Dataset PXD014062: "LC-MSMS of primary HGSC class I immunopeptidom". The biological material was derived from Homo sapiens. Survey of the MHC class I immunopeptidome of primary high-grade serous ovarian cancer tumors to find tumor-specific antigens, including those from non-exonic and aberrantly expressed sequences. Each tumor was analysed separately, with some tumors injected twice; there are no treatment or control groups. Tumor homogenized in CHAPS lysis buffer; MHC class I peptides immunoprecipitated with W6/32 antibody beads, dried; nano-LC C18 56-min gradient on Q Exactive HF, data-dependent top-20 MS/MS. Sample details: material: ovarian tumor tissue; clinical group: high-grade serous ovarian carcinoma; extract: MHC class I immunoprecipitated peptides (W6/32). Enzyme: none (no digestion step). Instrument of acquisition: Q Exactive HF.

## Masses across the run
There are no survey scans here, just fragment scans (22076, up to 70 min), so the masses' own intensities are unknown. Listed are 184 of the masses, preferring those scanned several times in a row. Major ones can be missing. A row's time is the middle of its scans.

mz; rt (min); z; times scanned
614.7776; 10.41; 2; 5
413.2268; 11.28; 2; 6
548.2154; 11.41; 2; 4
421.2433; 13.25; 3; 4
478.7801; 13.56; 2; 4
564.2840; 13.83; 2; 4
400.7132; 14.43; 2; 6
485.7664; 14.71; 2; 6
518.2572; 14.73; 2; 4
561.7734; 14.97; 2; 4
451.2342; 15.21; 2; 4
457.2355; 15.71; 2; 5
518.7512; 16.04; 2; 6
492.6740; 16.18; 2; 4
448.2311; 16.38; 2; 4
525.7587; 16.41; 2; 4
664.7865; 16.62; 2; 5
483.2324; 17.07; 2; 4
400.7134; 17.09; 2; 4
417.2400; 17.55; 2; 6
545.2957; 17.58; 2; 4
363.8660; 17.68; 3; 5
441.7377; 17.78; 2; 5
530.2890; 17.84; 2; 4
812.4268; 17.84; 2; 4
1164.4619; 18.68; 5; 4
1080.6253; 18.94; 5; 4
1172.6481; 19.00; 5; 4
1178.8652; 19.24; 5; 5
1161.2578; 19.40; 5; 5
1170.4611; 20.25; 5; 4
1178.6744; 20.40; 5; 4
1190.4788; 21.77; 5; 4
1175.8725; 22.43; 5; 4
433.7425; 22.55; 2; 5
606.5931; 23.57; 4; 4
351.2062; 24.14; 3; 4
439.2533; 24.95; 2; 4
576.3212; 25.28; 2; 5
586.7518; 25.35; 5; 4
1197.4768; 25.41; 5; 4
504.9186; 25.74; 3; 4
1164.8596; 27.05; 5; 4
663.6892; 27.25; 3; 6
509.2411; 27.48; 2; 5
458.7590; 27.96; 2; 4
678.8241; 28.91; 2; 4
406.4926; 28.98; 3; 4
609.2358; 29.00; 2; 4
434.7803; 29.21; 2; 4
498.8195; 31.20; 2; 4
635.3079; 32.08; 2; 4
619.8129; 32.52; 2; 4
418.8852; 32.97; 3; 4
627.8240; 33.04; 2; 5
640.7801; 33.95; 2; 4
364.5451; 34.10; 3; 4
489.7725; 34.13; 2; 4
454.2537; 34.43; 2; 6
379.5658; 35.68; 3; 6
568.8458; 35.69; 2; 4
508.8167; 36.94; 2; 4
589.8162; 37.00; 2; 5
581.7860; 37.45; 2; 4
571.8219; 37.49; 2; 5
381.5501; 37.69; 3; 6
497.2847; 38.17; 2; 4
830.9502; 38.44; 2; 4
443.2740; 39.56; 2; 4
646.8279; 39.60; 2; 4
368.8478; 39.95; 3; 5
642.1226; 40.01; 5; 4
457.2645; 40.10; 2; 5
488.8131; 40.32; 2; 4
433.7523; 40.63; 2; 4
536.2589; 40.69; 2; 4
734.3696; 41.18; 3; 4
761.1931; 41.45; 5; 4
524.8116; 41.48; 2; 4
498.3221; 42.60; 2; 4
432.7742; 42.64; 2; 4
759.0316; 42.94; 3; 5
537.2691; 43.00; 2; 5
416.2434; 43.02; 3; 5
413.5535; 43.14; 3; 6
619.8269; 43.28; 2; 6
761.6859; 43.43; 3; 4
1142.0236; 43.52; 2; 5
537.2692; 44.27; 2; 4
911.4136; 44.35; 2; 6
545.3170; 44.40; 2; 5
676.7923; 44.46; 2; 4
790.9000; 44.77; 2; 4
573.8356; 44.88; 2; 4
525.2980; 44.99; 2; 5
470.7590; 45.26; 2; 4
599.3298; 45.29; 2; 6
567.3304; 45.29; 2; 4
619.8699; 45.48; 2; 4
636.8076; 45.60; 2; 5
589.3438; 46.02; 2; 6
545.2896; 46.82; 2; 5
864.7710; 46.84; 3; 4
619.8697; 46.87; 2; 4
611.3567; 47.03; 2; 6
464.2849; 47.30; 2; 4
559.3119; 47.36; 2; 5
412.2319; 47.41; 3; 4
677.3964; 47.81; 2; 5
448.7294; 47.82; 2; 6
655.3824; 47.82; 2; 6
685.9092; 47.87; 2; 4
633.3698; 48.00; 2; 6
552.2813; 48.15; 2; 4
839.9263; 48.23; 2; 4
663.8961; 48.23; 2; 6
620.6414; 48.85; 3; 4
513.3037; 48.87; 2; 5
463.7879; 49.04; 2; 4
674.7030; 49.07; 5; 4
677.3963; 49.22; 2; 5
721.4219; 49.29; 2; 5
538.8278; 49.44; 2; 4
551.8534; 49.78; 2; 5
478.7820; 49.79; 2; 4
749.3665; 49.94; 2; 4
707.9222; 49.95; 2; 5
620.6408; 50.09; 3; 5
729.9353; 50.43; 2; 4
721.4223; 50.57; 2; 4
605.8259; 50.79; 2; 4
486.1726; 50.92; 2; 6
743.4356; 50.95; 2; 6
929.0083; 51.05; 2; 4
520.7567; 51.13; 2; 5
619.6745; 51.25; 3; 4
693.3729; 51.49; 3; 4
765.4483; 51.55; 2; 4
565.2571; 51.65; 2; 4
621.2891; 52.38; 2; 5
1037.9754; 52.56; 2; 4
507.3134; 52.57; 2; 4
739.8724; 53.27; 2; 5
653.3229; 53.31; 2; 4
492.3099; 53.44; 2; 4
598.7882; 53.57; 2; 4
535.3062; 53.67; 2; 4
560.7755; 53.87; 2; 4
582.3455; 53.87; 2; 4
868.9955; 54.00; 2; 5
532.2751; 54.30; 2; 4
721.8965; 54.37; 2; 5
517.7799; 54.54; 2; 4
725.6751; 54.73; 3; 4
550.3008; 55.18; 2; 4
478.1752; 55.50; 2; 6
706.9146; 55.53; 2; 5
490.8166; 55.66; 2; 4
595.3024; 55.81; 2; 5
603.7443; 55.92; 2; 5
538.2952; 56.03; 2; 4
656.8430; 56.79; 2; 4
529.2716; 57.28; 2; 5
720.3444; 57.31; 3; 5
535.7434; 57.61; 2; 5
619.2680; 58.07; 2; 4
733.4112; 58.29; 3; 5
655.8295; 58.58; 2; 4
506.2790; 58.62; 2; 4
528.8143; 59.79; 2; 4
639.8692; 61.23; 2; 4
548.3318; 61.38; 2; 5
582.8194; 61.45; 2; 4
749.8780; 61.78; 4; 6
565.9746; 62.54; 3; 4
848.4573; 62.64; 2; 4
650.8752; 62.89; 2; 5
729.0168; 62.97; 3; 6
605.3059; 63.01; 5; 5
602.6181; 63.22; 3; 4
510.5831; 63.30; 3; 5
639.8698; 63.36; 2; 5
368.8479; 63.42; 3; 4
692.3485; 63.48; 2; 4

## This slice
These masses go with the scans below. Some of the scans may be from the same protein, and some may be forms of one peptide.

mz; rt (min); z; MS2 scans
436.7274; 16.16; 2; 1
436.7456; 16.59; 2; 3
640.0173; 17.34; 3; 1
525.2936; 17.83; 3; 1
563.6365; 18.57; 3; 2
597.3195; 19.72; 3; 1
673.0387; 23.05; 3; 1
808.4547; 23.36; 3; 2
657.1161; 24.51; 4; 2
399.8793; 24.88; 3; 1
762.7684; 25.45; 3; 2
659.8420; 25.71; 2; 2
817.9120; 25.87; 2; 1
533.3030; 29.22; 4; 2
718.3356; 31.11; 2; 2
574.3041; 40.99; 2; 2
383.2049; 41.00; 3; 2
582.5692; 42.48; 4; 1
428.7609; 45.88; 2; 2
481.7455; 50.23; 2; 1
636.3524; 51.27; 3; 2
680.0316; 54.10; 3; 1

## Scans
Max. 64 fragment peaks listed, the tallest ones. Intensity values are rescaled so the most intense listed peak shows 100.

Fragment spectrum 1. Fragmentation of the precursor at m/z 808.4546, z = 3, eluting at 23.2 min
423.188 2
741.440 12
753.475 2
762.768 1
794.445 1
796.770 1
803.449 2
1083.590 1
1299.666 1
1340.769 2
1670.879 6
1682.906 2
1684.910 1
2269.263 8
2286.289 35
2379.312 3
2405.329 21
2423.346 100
What each peak is: b6 = 741.440, y6 = 753.475, y9 = 1083.590, y11 = 1299.666, b12 = 1340.769, b15 = 1670.879, y15 = 1682.906, precursor = 2423.346
ID: TRRIVDGKVVSETNDTKVLRH (weak)

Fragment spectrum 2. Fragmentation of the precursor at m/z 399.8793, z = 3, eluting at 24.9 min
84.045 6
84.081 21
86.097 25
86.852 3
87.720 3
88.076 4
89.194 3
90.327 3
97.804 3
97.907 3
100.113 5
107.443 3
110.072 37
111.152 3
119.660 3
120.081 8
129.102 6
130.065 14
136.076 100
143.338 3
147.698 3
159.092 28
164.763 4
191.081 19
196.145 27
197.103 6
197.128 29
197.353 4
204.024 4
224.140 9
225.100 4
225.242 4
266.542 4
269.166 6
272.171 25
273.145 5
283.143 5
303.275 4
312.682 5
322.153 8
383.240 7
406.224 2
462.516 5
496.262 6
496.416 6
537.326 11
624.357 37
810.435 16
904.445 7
What each peak is: none made
ID: no peptide assigned

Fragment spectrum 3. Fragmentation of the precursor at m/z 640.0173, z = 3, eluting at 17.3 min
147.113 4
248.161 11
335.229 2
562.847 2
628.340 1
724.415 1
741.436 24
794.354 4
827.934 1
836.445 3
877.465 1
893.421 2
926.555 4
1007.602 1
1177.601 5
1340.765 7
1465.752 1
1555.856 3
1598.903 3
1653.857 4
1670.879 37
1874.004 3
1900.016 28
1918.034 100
What each peak is: y1 = 147.113, y2 = 248.161, b10++ = 562.847, b6-NH3 = 724.415, b6 = 741.436, y7 = 794.354, b16-H2O++ = 877.465, y8 = 893.421, b8 = 926.555, b9-H2O = 1007.602, y11 = 1177.601, b12 = 1340.765, b14 = 1555.856, b15-NH3 = 1653.857, b15 = 1670.879, precursor = 1918.034
ID: TRRIVDGKVVSETNDTK (very strong)

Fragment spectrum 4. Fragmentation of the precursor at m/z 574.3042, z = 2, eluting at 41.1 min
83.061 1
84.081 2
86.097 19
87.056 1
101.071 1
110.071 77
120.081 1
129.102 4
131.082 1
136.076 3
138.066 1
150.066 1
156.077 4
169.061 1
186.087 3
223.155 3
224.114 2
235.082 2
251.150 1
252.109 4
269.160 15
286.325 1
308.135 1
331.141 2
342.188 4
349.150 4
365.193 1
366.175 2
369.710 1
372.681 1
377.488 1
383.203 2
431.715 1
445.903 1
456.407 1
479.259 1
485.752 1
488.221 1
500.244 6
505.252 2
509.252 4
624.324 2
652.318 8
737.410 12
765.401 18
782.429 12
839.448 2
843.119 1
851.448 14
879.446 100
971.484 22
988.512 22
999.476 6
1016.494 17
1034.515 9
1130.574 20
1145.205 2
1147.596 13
What each peak is: Imm-L/I = 86.097, Imm-N = 87.056, Imm-Q = 101.071, Imm-H = 110.071, Imm-F = 120.081, Imm-Y = 136.076, b2-NH3 = 169.061, b2 = 186.087, internal NH-CO = 224.114, y2-H2O = 251.150, internal NH = 252.109, y2 = 269.160, b3 = 342.188, y3-H2O = 365.193, y3-NH3 = 366.175, y3 = 383.203, b7-NH3++ = 431.715, y4-NH3 = 479.259, b4-NH3 = 488.221, b8-NH3++ = 500.244, b4 = 505.252, a5 = 624.324, b5 = 652.318, a6 = 737.410, b6 = 765.401, a7 = 851.448, b7 = 879.446, b8-NH3 = 999.476, precursor = 1147.596
ID: GQRYFLNHI (very strong)

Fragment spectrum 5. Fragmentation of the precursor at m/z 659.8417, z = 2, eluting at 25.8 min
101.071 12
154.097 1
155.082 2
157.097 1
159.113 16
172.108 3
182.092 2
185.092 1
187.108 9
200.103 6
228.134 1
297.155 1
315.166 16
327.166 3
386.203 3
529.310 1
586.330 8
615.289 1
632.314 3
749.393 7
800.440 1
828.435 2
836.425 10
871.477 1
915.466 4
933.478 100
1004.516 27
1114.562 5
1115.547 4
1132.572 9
What each peak is: Imm-Q = 101.071, internal PS-CO = 157.097, a2 = 159.113, internal QA-CO = 172.108, internal PS = 185.092, b2 = 187.108, internal QA = 200.103, internal VQ = 228.134, b3-H2O = 297.155, b3 = 315.166, b4 = 386.203, y5 = 529.310, y6 = 586.330, internal PSYGAR = 632.314, y7 = 749.393, y8 = 836.425, y9-H2O = 915.466, y9 = 933.478, y10 = 1004.516, b11 = 1114.562, y11-NH3 = 1115.547, y11 = 1132.572
ID: SVQAPSYGARPVS (very strong)

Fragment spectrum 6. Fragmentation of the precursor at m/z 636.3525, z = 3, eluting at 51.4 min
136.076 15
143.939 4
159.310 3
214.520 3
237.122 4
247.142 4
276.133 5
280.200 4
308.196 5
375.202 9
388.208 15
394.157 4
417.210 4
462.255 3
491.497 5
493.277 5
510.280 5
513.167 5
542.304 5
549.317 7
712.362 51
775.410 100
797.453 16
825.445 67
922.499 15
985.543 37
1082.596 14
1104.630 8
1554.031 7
What each peak is: internal IPP = 308.196, y6++ = 388.208, y8++ = 493.277, b9++ = 510.280, y4 = 549.317, b6 = 712.362, y6 = 775.410, a7 = 797.453, b7 = 825.445, b8 = 922.499, y8 = 985.543, y9 = 1082.596
ID: TVRPEEIPPIPENRFL (strong)

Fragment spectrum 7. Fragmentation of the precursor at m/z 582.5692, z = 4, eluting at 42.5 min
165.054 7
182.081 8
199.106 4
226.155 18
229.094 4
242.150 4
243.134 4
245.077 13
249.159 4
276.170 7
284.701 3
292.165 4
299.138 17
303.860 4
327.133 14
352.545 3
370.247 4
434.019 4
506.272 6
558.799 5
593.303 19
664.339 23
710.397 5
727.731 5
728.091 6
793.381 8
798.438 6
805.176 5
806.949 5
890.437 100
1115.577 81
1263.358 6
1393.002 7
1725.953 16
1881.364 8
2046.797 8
What each peak is: internal PK = 226.155, internal LQ = 242.150, b2 = 276.170, internal KY = 292.165, internal YY-CO = 299.138, internal YY = 327.133, internal GAKI = 370.247, y4 = 506.272, y5 = 593.303, y6 = 664.339, b12-H2O++ = 710.397, y7 = 793.381, y15-NH3++ = 798.438, y15++ = 806.949, y8 = 890.437, y10 = 1115.577, y16 = 1725.953
ID: FKYYLQGAKIPKPEASFSPR (strong)

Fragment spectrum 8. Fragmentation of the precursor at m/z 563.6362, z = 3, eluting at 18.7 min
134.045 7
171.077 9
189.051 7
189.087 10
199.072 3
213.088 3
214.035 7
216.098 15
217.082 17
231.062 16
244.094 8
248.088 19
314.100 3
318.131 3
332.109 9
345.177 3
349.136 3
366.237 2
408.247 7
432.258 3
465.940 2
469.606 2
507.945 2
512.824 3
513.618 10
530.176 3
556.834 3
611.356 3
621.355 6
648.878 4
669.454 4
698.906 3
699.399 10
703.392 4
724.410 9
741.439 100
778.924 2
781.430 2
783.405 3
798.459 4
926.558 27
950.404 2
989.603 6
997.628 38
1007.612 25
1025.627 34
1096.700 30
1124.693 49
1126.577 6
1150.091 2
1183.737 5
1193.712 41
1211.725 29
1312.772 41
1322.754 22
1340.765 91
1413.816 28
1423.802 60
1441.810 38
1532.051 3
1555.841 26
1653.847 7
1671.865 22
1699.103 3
Against scan 3, this peptide measures about 229.14 Da lighter. Recurring here: that scan's b6, b8 and b12.
What each peak is: y1 = 134.045, internal SE-CO = 189.087, internal SE-H2O = 199.072, internal TN = 216.098, internal SE = 217.082, y2-NH3 = 231.062, y2 = 248.088, internal SET = 318.131, y3-NH3 = 332.109, y3 = 349.136, b6-NH3 = 724.410, b6 = 741.439, b7-NH3 = 781.430, b7 = 798.459, b8 = 926.558, a9 = 997.628, b9-H2O = 1007.612, b9 = 1025.627, a10 = 1096.700, b10 = 1124.693, a11 = 1183.737, b11-H2O = 1193.712, b11 = 1211.725, a12 = 1312.772, b12-H2O = 1322.754, b12 = 1340.765, a13 = 1413.816, b13-H2O = 1423.802, b13 = 1441.810
ID: TRRIVDGKVVSETND (very strong)

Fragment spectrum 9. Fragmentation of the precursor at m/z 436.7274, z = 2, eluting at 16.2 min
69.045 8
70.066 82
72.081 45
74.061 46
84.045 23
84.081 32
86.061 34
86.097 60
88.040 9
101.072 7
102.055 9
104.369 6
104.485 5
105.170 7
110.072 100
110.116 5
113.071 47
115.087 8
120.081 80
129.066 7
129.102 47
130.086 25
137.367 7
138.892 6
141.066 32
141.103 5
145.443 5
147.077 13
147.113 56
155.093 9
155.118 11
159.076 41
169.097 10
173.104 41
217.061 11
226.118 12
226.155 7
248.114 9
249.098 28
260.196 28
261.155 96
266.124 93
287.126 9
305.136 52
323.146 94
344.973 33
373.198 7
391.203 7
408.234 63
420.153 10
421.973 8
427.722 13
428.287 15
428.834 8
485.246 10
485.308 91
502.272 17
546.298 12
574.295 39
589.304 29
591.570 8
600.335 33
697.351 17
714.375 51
What each peak is: Imm-P = 70.066, Imm-T = 74.061, Imm-K-NH3 = 84.081, Imm-L/I = 86.097, Imm-D = 88.040, y1-H2O = 129.102, y1-NH3 = 130.086, b2-H2O = 141.066, y1 = 147.113, b2 = 159.076, internal GPA = 226.118, y2 = 260.196, precursor-H2O++ = 427.722, y4 = 428.287, y5 = 485.308, y6 = 600.335, y7-NH3 = 697.351, y7 = 714.375
ID: GTNDGPALK (very strong)

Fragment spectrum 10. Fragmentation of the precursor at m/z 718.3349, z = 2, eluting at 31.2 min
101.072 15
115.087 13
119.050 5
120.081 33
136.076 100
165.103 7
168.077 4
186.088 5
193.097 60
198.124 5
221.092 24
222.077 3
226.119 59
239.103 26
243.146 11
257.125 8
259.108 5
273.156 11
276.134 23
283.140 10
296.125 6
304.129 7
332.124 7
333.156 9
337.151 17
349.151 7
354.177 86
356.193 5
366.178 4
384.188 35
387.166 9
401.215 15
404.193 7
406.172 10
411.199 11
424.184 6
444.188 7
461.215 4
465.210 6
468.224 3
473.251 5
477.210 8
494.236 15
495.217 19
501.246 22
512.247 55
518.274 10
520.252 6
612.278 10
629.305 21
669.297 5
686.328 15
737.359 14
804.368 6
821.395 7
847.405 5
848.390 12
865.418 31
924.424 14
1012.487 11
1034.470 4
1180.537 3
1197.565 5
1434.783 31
What each peak is: Imm-Q = 101.072, Imm-F = 120.081, Imm-Y = 136.076, y2-H2O = 221.092, y2 = 239.103, internal GPQ = 283.140, y3 = 296.125, internal FQG = 333.156, internal QGY = 349.151, internal PQQ = 354.177, a4 = 356.193, b4-H2O = 366.178, b4 = 384.188, internal QQF = 404.193, y4-H2O = 406.172, internal GPQQ = 411.199, y4 = 424.184, internal QFQG = 461.215, b5-H2O = 494.236, b5-NH3 = 495.217, internal PQQF = 501.246, b5 = 512.247, internal PQQFQ = 629.305, internal PQQFQG = 686.328, b7 = 737.359, b8-H2O = 847.405, b8-NH3 = 848.390, b8 = 865.418, y8 = 924.424, b9 = 1012.487, y10 = 1180.537, b11 = 1197.565
ID: TGPQQPQQFQGYG (very strong)

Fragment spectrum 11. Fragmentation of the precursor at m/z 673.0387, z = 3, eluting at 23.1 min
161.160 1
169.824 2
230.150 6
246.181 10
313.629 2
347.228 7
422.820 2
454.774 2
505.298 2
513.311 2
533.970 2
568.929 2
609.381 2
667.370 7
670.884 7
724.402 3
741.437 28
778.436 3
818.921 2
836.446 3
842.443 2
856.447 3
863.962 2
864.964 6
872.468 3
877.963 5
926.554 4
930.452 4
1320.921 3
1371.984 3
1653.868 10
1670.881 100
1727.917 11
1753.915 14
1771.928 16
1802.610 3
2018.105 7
Against scan 3, the neutral mass is about 99.06 Da heavier. Shared peaks include that scan's b6, b8 and b15. Shifted by that mass: scan 3's y1 to 246.181 (y2 here), y2 to 347.228 (y3 here).
What each peak is: internal TK = 230.150, y2 = 246.181, y3 = 347.228, b8-H2O++ = 454.774, b9++ = 513.311, b5-NH3 = 609.381, precursor-NH3+++ = 667.370, b12++ = 670.884, b6 = 741.437, b14++ = 778.436, b16-NH3++ = 877.963, b8 = 926.554, b15-NH3 = 1653.868, b15 = 1670.881, b16-H2O = 1753.915, b16 = 1771.928
ID: TRRIVDGKVVSETNDTKV (strong)

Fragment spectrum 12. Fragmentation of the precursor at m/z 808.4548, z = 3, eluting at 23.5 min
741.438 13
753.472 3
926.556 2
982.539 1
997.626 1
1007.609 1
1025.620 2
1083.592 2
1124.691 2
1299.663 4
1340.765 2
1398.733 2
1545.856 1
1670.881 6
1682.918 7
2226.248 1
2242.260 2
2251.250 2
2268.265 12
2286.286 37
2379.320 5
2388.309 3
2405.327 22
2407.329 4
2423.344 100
Relative to scan 11, this peptide measures about 406.25 Da heavier. Recurring here: that scan's b6, b8 and b15. Shifted by that mass: that scan's y3 to 753.472 (y6 here).
What each peak is: b6 = 741.438, y6 = 753.472, b8 = 926.556, y8 = 982.539, a9 = 997.626, b9-H2O = 1007.609, b9 = 1025.620, y9 = 1083.592, b10 = 1124.691, y11 = 1299.663, b12 = 1340.765, y12 = 1398.733, b15 = 1670.881, y15 = 1682.918, b20-NH3 = 2251.250, b20 = 2268.265, precursor = 2423.344
ID: TRRIVDGKVVSETNDTKVLRH (strong)

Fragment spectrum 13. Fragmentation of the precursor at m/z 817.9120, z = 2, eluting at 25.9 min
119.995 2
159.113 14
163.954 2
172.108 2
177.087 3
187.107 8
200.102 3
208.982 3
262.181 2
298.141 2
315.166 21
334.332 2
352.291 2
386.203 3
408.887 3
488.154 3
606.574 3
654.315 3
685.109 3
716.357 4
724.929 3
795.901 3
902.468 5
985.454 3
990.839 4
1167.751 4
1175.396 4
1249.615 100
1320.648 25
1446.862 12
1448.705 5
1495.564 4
Against scan 5, the neutral mass is about 316.14 Da heavier. The peaks in common include that scan's b2, b3 and b4. Moved by the same mass: that scan's y6 to 902.468 (y10 here), y9 to 1249.615 (y13 here), y10 to 1320.648 (y14 here), y11 to 1448.705 (y15 here).
What each peak is: a2 = 159.113, internal QA-CO = 172.108, y2 = 177.087, b2 = 187.107, internal QA = 200.102, b3-NH3 = 298.141, b3 = 315.166, b4 = 386.203, y10 = 902.468, y13 = 1249.615, y14 = 1320.648, y15 = 1448.705
ID: SVQAPSYGARPVSSAAS (strong)

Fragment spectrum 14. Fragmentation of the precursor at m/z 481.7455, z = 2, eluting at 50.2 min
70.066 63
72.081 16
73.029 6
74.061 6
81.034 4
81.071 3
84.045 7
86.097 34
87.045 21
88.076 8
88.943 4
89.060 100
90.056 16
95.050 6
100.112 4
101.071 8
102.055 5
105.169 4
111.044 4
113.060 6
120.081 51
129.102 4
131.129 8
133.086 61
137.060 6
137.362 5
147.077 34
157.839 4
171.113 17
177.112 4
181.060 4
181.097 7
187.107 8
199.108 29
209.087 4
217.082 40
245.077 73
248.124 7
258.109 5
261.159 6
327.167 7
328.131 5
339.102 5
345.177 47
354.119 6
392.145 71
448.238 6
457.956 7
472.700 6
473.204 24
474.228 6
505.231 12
What each peak is: Imm-P = 70.066, Imm-T = 74.061, Imm-E-H2O = 84.045, Imm-L/I = 86.097, y1 = 90.056, Imm-E = 102.055, Imm-F = 120.081, y2 = 147.077, internal PT-CO = 171.113, internal PT-H2O = 181.097, internal PT = 199.108, a2 = 217.082, b2 = 245.077, y3 = 248.124, internal FI = 261.159, y4-H2O = 327.167, y4 = 345.177, b3 = 392.145, b4 = 505.231
ID: DEFILPTGA (very strong)

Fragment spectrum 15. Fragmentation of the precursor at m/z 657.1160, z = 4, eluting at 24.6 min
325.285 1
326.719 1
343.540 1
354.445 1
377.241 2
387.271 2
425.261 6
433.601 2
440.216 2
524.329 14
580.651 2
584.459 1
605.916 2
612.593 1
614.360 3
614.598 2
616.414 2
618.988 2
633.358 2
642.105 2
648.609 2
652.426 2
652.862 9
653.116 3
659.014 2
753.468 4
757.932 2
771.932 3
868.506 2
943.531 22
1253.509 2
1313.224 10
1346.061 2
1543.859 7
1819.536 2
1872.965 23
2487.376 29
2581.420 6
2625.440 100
Compared with scan 12, this peptide measures about 202.09 Da heavier. The peaks in common include that scan's y6. Shifted by that mass: that scan's b6 to 943.531 (b8 here), b15 to 1872.965 (b17 here).
What each peak is: y5++ = 326.719, y6++ = 377.241, y3 = 425.261, y4 = 524.329, b11++ = 614.360, y5 = 652.426, precursor-NH3++++ = 652.862, precursor-NH3++++ iso1 = 653.116, y6 = 753.468, b14++ = 771.932, y7 = 868.506, b8 = 943.531, precursor++ = 1313.224, b17 = 1872.965, precursor = 2625.440
ID: TTTRRIVDGKVVSETNDTKVLRH (strong)

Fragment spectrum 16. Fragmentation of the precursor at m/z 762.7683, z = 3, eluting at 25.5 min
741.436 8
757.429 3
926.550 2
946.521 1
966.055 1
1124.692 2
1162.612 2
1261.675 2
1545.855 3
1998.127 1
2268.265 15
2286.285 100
Compared with scan 12, the neutral mass is about 137.06 Da lighter. Recurring here: scan 12's b6, b8 and b10. Shifted by that mass: scan 12's y9 to 946.521 (y8 here), y11 to 1162.612 (y10 here), y12 to 1261.675 (y11 here), y15 to 1545.855 (y14 here).
What each peak is: b6 = 741.436, b8 = 926.550, y8 = 946.521, b10 = 1124.692, y10 = 1162.612, y11 = 1261.675, y14 = 1545.855, precursor = 2286.285
ID: TRRIVDGKVVSETNDTKVLR (strong)

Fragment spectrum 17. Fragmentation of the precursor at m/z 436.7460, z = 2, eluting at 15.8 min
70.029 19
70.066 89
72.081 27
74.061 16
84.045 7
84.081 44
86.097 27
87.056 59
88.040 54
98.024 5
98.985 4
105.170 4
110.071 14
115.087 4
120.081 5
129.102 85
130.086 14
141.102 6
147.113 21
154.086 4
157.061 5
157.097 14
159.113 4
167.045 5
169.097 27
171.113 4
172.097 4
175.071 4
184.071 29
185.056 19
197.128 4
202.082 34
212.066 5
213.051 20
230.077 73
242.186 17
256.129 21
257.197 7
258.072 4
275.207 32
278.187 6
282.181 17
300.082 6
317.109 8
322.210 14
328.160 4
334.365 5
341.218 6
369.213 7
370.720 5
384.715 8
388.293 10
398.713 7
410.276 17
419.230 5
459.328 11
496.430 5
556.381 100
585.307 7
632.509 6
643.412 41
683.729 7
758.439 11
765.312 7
What each peak is: Imm-P = 70.066, Imm-K-NH3 = 84.081, Imm-L/I = 86.097, a1 = 87.056, Imm-D = 88.040, y1-H2O = 129.102, y1-NH3 = 130.086, internal PA-CO = 141.102, y1 = 147.113, internal PA = 169.097, a2 = 202.082, b2-H2O = 212.066, b2-NH3 = 213.051, b2 = 230.077, internal LK = 242.186, internal SPA = 256.129, y2-H2O = 257.197, y2 = 275.207, internal PAL = 282.181, b3-NH3 = 300.082, b3 = 317.109, y6++ = 322.210, internal SPAL = 369.213, y7-H2O++ = 370.720, y3 = 388.293, internal PALK = 410.276, y4 = 459.328, y5 = 556.381, y6 = 643.412, y7 = 758.439
ID: NDSPALKK (very strong)

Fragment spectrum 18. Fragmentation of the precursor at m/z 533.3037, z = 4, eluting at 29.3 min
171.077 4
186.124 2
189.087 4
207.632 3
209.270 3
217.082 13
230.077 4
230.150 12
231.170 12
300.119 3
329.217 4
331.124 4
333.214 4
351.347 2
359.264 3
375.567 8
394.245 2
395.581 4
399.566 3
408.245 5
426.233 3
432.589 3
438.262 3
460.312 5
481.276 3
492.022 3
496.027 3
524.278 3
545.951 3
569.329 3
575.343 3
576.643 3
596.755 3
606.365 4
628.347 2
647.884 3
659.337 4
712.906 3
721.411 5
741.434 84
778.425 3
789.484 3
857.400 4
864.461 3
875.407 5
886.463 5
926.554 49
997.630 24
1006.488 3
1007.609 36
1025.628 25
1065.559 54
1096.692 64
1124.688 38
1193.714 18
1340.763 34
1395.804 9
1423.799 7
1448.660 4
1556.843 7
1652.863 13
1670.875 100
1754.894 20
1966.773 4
Relative to scan 11, this peptide measures about 113.09 Da heavier. The peaks in common include scan 11's b6, b8, b14++ and b15. Shifted by that mass: scan 11's y2 to 359.264 (y3 here), y3 to 460.312 (y4 here).
What each peak is: internal GK = 186.124, internal SE-CO = 189.087, b3++ = 207.632, internal SE = 217.082, internal ND = 230.077, internal TK = 230.150, y2 = 231.170, internal TKV = 329.217, internal TND = 331.124, y3 = 359.264, b10+++ = 375.567, y4 = 460.312, b13+++ = 481.276, y5 = 575.343, b11++ = 606.365, b13-NH3++ = 712.906, b13++ = 721.411, b6 = 741.434, b14++ = 778.425, b16++ = 886.463, b8 = 926.554, a9 = 997.630, y9 = 1006.488, b9-H2O = 1007.609, b9 = 1025.628, a10 = 1096.692, b10 = 1124.688, b11-H2O = 1193.714, b12 = 1340.763, b13-H2O = 1423.799, b15-H2O = 1652.863, b15 = 1670.875, b16-NH3 = 1754.894
ID: TRRIVDGKVVSETNDTKVL (very strong)

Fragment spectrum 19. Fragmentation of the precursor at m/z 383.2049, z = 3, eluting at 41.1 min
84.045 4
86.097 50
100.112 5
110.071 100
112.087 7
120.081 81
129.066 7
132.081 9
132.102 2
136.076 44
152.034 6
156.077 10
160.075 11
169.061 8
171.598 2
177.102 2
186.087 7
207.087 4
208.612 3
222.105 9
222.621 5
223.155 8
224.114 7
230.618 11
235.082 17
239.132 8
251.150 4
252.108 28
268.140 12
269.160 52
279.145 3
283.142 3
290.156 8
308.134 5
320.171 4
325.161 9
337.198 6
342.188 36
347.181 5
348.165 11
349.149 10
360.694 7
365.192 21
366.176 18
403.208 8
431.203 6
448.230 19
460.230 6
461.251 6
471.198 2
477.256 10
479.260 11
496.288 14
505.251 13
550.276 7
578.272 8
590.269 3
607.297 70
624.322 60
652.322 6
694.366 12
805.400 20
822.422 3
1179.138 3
The same neutral mass as scan 4, in a different charge state and at about the same time. Recurring here: that scan's b2, b3, b4, b5 and y2.
What each peak is: Imm-Q-NH3 = 84.045, Imm-L/I = 86.097, Imm-H = 110.071, Imm-R-NH3 = 112.087, Imm-F = 120.081, y1 = 132.102, Imm-Y = 136.076, b2-NH3 = 169.061, b3++ = 171.598, b2 = 186.087, internal NH-CO = 224.114, y2-H2O = 251.150, internal NH = 252.108, y2 = 269.160, internal RY = 320.171, b3-NH3 = 325.161, b3 = 342.188, y3-H2O = 365.192, y3-NH3 = 366.176, internal QRY = 448.230, a4 = 477.256, y4-NH3 = 479.260, y4 = 496.288, b4 = 505.251, a5 = 624.322, b5 = 652.322
ID: GQRYFLNHI (very strong)

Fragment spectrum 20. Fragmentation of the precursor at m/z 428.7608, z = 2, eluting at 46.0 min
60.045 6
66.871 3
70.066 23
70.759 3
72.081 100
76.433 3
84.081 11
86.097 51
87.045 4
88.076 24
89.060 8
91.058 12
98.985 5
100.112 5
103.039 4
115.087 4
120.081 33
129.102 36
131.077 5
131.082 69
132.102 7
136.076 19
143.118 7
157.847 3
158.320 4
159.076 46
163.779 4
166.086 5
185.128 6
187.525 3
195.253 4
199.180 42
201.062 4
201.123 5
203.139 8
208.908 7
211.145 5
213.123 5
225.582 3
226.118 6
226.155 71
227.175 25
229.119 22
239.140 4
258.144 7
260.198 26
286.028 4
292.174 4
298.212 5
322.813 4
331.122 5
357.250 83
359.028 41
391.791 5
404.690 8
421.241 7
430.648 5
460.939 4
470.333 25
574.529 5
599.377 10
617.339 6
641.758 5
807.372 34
What each peak is: a1 = 60.045, Imm-P = 70.066, Imm-V = 72.081, Imm-K-NH3 = 84.081, Imm-L/I = 86.097, a2 = 131.082, y1 = 132.102, b2 = 159.076, internal VE-CO = 201.123, internal LP = 211.145, internal PK = 226.155, internal VE = 229.119, b3 = 258.144, y2 = 260.198, y3 = 357.250, y4 = 470.333, y5 = 599.377
ID: SAVELPKI (strong)

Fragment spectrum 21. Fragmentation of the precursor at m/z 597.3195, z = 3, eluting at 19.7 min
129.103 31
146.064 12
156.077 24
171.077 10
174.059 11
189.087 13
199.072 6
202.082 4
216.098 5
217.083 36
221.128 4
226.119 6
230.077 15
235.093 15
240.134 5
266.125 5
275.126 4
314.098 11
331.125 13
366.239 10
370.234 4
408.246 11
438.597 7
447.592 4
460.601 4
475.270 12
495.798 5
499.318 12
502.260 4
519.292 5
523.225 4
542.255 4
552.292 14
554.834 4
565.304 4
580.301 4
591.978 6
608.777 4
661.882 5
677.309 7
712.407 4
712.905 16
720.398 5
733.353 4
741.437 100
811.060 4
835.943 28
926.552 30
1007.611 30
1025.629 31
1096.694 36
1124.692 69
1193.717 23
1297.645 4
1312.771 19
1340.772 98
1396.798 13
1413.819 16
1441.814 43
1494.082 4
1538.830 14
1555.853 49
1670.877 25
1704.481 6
Compared with scan 8, this peptide measures about 101.05 Da heavier. The peaks in common include scan 8's b6, b8, b9, b10, b12 and b13. Shifted by that mass: that scan's y1 to 235.093 (y2 here).
What each peak is: internal ND-CO = 202.082, internal TN = 216.098, y2-H2O = 217.083, internal ND = 230.077, y2 = 235.093, y3-H2O = 331.125, b12-H2O++ = 661.882, b13-H2O++ = 712.407, b13-NH3++ = 712.905, b6 = 741.437, b15++ = 835.943, b8 = 926.552, b9-H2O = 1007.611, b9 = 1025.629, a10 = 1096.694, b10 = 1124.692, b11-H2O = 1193.717, a12 = 1312.771, b12 = 1340.772, a13 = 1413.819, b13 = 1441.814, b14-NH3 = 1538.830, b14 = 1555.853, b15 = 1670.877
ID: TRRIVDGKVVSETNDT (very strong)

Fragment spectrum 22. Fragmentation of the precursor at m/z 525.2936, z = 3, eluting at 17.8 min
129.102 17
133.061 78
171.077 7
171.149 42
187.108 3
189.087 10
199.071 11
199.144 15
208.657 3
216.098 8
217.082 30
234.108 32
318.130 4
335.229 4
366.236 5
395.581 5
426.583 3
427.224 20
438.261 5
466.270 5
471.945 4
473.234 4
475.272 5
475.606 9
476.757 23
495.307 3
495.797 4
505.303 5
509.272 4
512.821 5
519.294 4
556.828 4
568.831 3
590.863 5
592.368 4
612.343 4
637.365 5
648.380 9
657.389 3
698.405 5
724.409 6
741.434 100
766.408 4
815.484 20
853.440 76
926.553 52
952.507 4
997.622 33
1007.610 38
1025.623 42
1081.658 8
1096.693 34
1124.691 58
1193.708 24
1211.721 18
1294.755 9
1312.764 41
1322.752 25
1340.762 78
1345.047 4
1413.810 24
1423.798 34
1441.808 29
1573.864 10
Compared with scan 8, this peptide measures about 115.03 Da lighter. Recurring here: that scan's b6, b8, b9, b10, b11, b12 and b13. Moved by the same mass: that scan's y2 to 133.061 (y1 here), y3 to 234.108 (y2 here).
What each peak is: y1 = 133.061, internal VV-CO = 171.149, internal VS = 187.108, internal VV = 199.144, y2-H2O = 216.098, y2-NH3 = 217.082, y2 = 234.108, internal SET = 318.130, precursor-H2O+++ = 519.294, b6-NH3 = 724.409, b6 = 741.434, b8 = 926.553, a9 = 997.622, b9-H2O = 1007.610, b9 = 1025.623, a10 = 1096.693, b10 = 1124.691, b11-H2O = 1193.708, b11 = 1211.721, a12 = 1312.764, b12-H2O = 1322.752, b12 = 1340.762, a13 = 1413.810, b13-H2O = 1423.798, b13 = 1441.808, precursor = 1573.864
ID: TRRIVDGKVVSETN (very strong)

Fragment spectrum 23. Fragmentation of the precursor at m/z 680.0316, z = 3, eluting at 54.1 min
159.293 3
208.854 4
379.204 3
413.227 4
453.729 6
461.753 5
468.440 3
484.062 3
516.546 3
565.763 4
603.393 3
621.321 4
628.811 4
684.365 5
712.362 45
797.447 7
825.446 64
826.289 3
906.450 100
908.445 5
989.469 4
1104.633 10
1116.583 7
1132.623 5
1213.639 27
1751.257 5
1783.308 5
Relative to scan 6, this peptide measures about 131.04 Da heavier. The peaks in common include that scan's b6 and b7. Moved by the same mass, divided by the ion's charge: scan 6's y6 to 906.450 (y7 here), y6++ to 453.729 (y7++ here), y8 to 1116.583 (y9 here), y9 to 1213.639 (y10 here).
What each peak is: b7++ = 413.227, y7++ = 453.729, b8++ = 461.753, a6 = 684.365, b6 = 712.362, a7 = 797.447, b7 = 825.446, y7 = 906.450, y9 = 1116.583, y10 = 1213.639
ID: TVRPEEIPPIPENRFLM (strong)

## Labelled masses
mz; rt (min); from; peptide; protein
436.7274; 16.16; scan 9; GTNDGPALK; ATP2B4 (or a close relative)
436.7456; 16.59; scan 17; NDSPALKK; ATP1A1 (or a close relative)
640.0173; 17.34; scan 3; TRRIVDGKVVSETNDTK; KRT18 (or a close relative)
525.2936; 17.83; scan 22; TRRIVDGKVVSETN; KRT18 (or a close relative)
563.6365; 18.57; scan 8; TRRIVDGKVVSETND; KRT18 (or a close relative)
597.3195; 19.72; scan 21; TRRIVDGKVVSETNDT; KRT18 (or a close relative)
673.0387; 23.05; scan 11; TRRIVDGKVVSETNDTKV; KRT18 (or a close relative)
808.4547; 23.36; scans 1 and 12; TRRIVDGKVVSETNDTKVLRH; KRT18 (or a close relative)
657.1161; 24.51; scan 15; TTTRRIVDGKVVSETNDTKVLRH; KRT18 (or a close relative)
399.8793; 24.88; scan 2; unassigned; -
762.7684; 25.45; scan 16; TRRIVDGKVVSETNDTKVLR; KRT18 (or a close relative)
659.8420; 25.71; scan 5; SVQAPSYGARPVS; KRT18 (or a close relative)
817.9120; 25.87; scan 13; SVQAPSYGARPVSSAAS; KRT18 (or a close relative)
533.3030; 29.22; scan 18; TRRIVDGKVVSETNDTKVL; KRT18 (or a close relative)
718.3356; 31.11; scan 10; TGPQQPQQFQGYG; TFG
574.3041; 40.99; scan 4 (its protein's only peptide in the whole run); GQRYFLNHI; WWTR1 (or a close relative) (rests on one peptide)
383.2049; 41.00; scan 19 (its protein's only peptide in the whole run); GQRYFLNHI; WWTR1 (or a close relative) (rests on one peptide)
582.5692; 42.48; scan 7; FKYYLQGAKIPKPEASFSPR; ITIH4
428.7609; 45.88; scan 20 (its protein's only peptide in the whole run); SAVELPKI; BRCC3 (rests on one peptide)
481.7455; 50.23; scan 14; DEFILPTGA; TIMM23 (or a close relative)
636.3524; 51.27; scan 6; TVRPEEIPPIPENRFL; PPIG
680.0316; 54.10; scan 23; TVRPEEIPPIPENRFLM; PPIG

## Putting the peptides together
- Scans 3, 5, 8, 11, 12, 13, 15, 16, 18, 21 and 22: 11 peptides of Keratin, type I cytoskeletal 18 (KRT18, P05783). These scans cover residues 18-34 and 408-430 of its 430 residues. Scan 1 may belong here too.
- Scans 6 and 23: 2 peptides of Peptidyl-prolyl cis-trans isomerase G (PPIG, Q13427). These scans cover residues 271-287 of its 754 residues.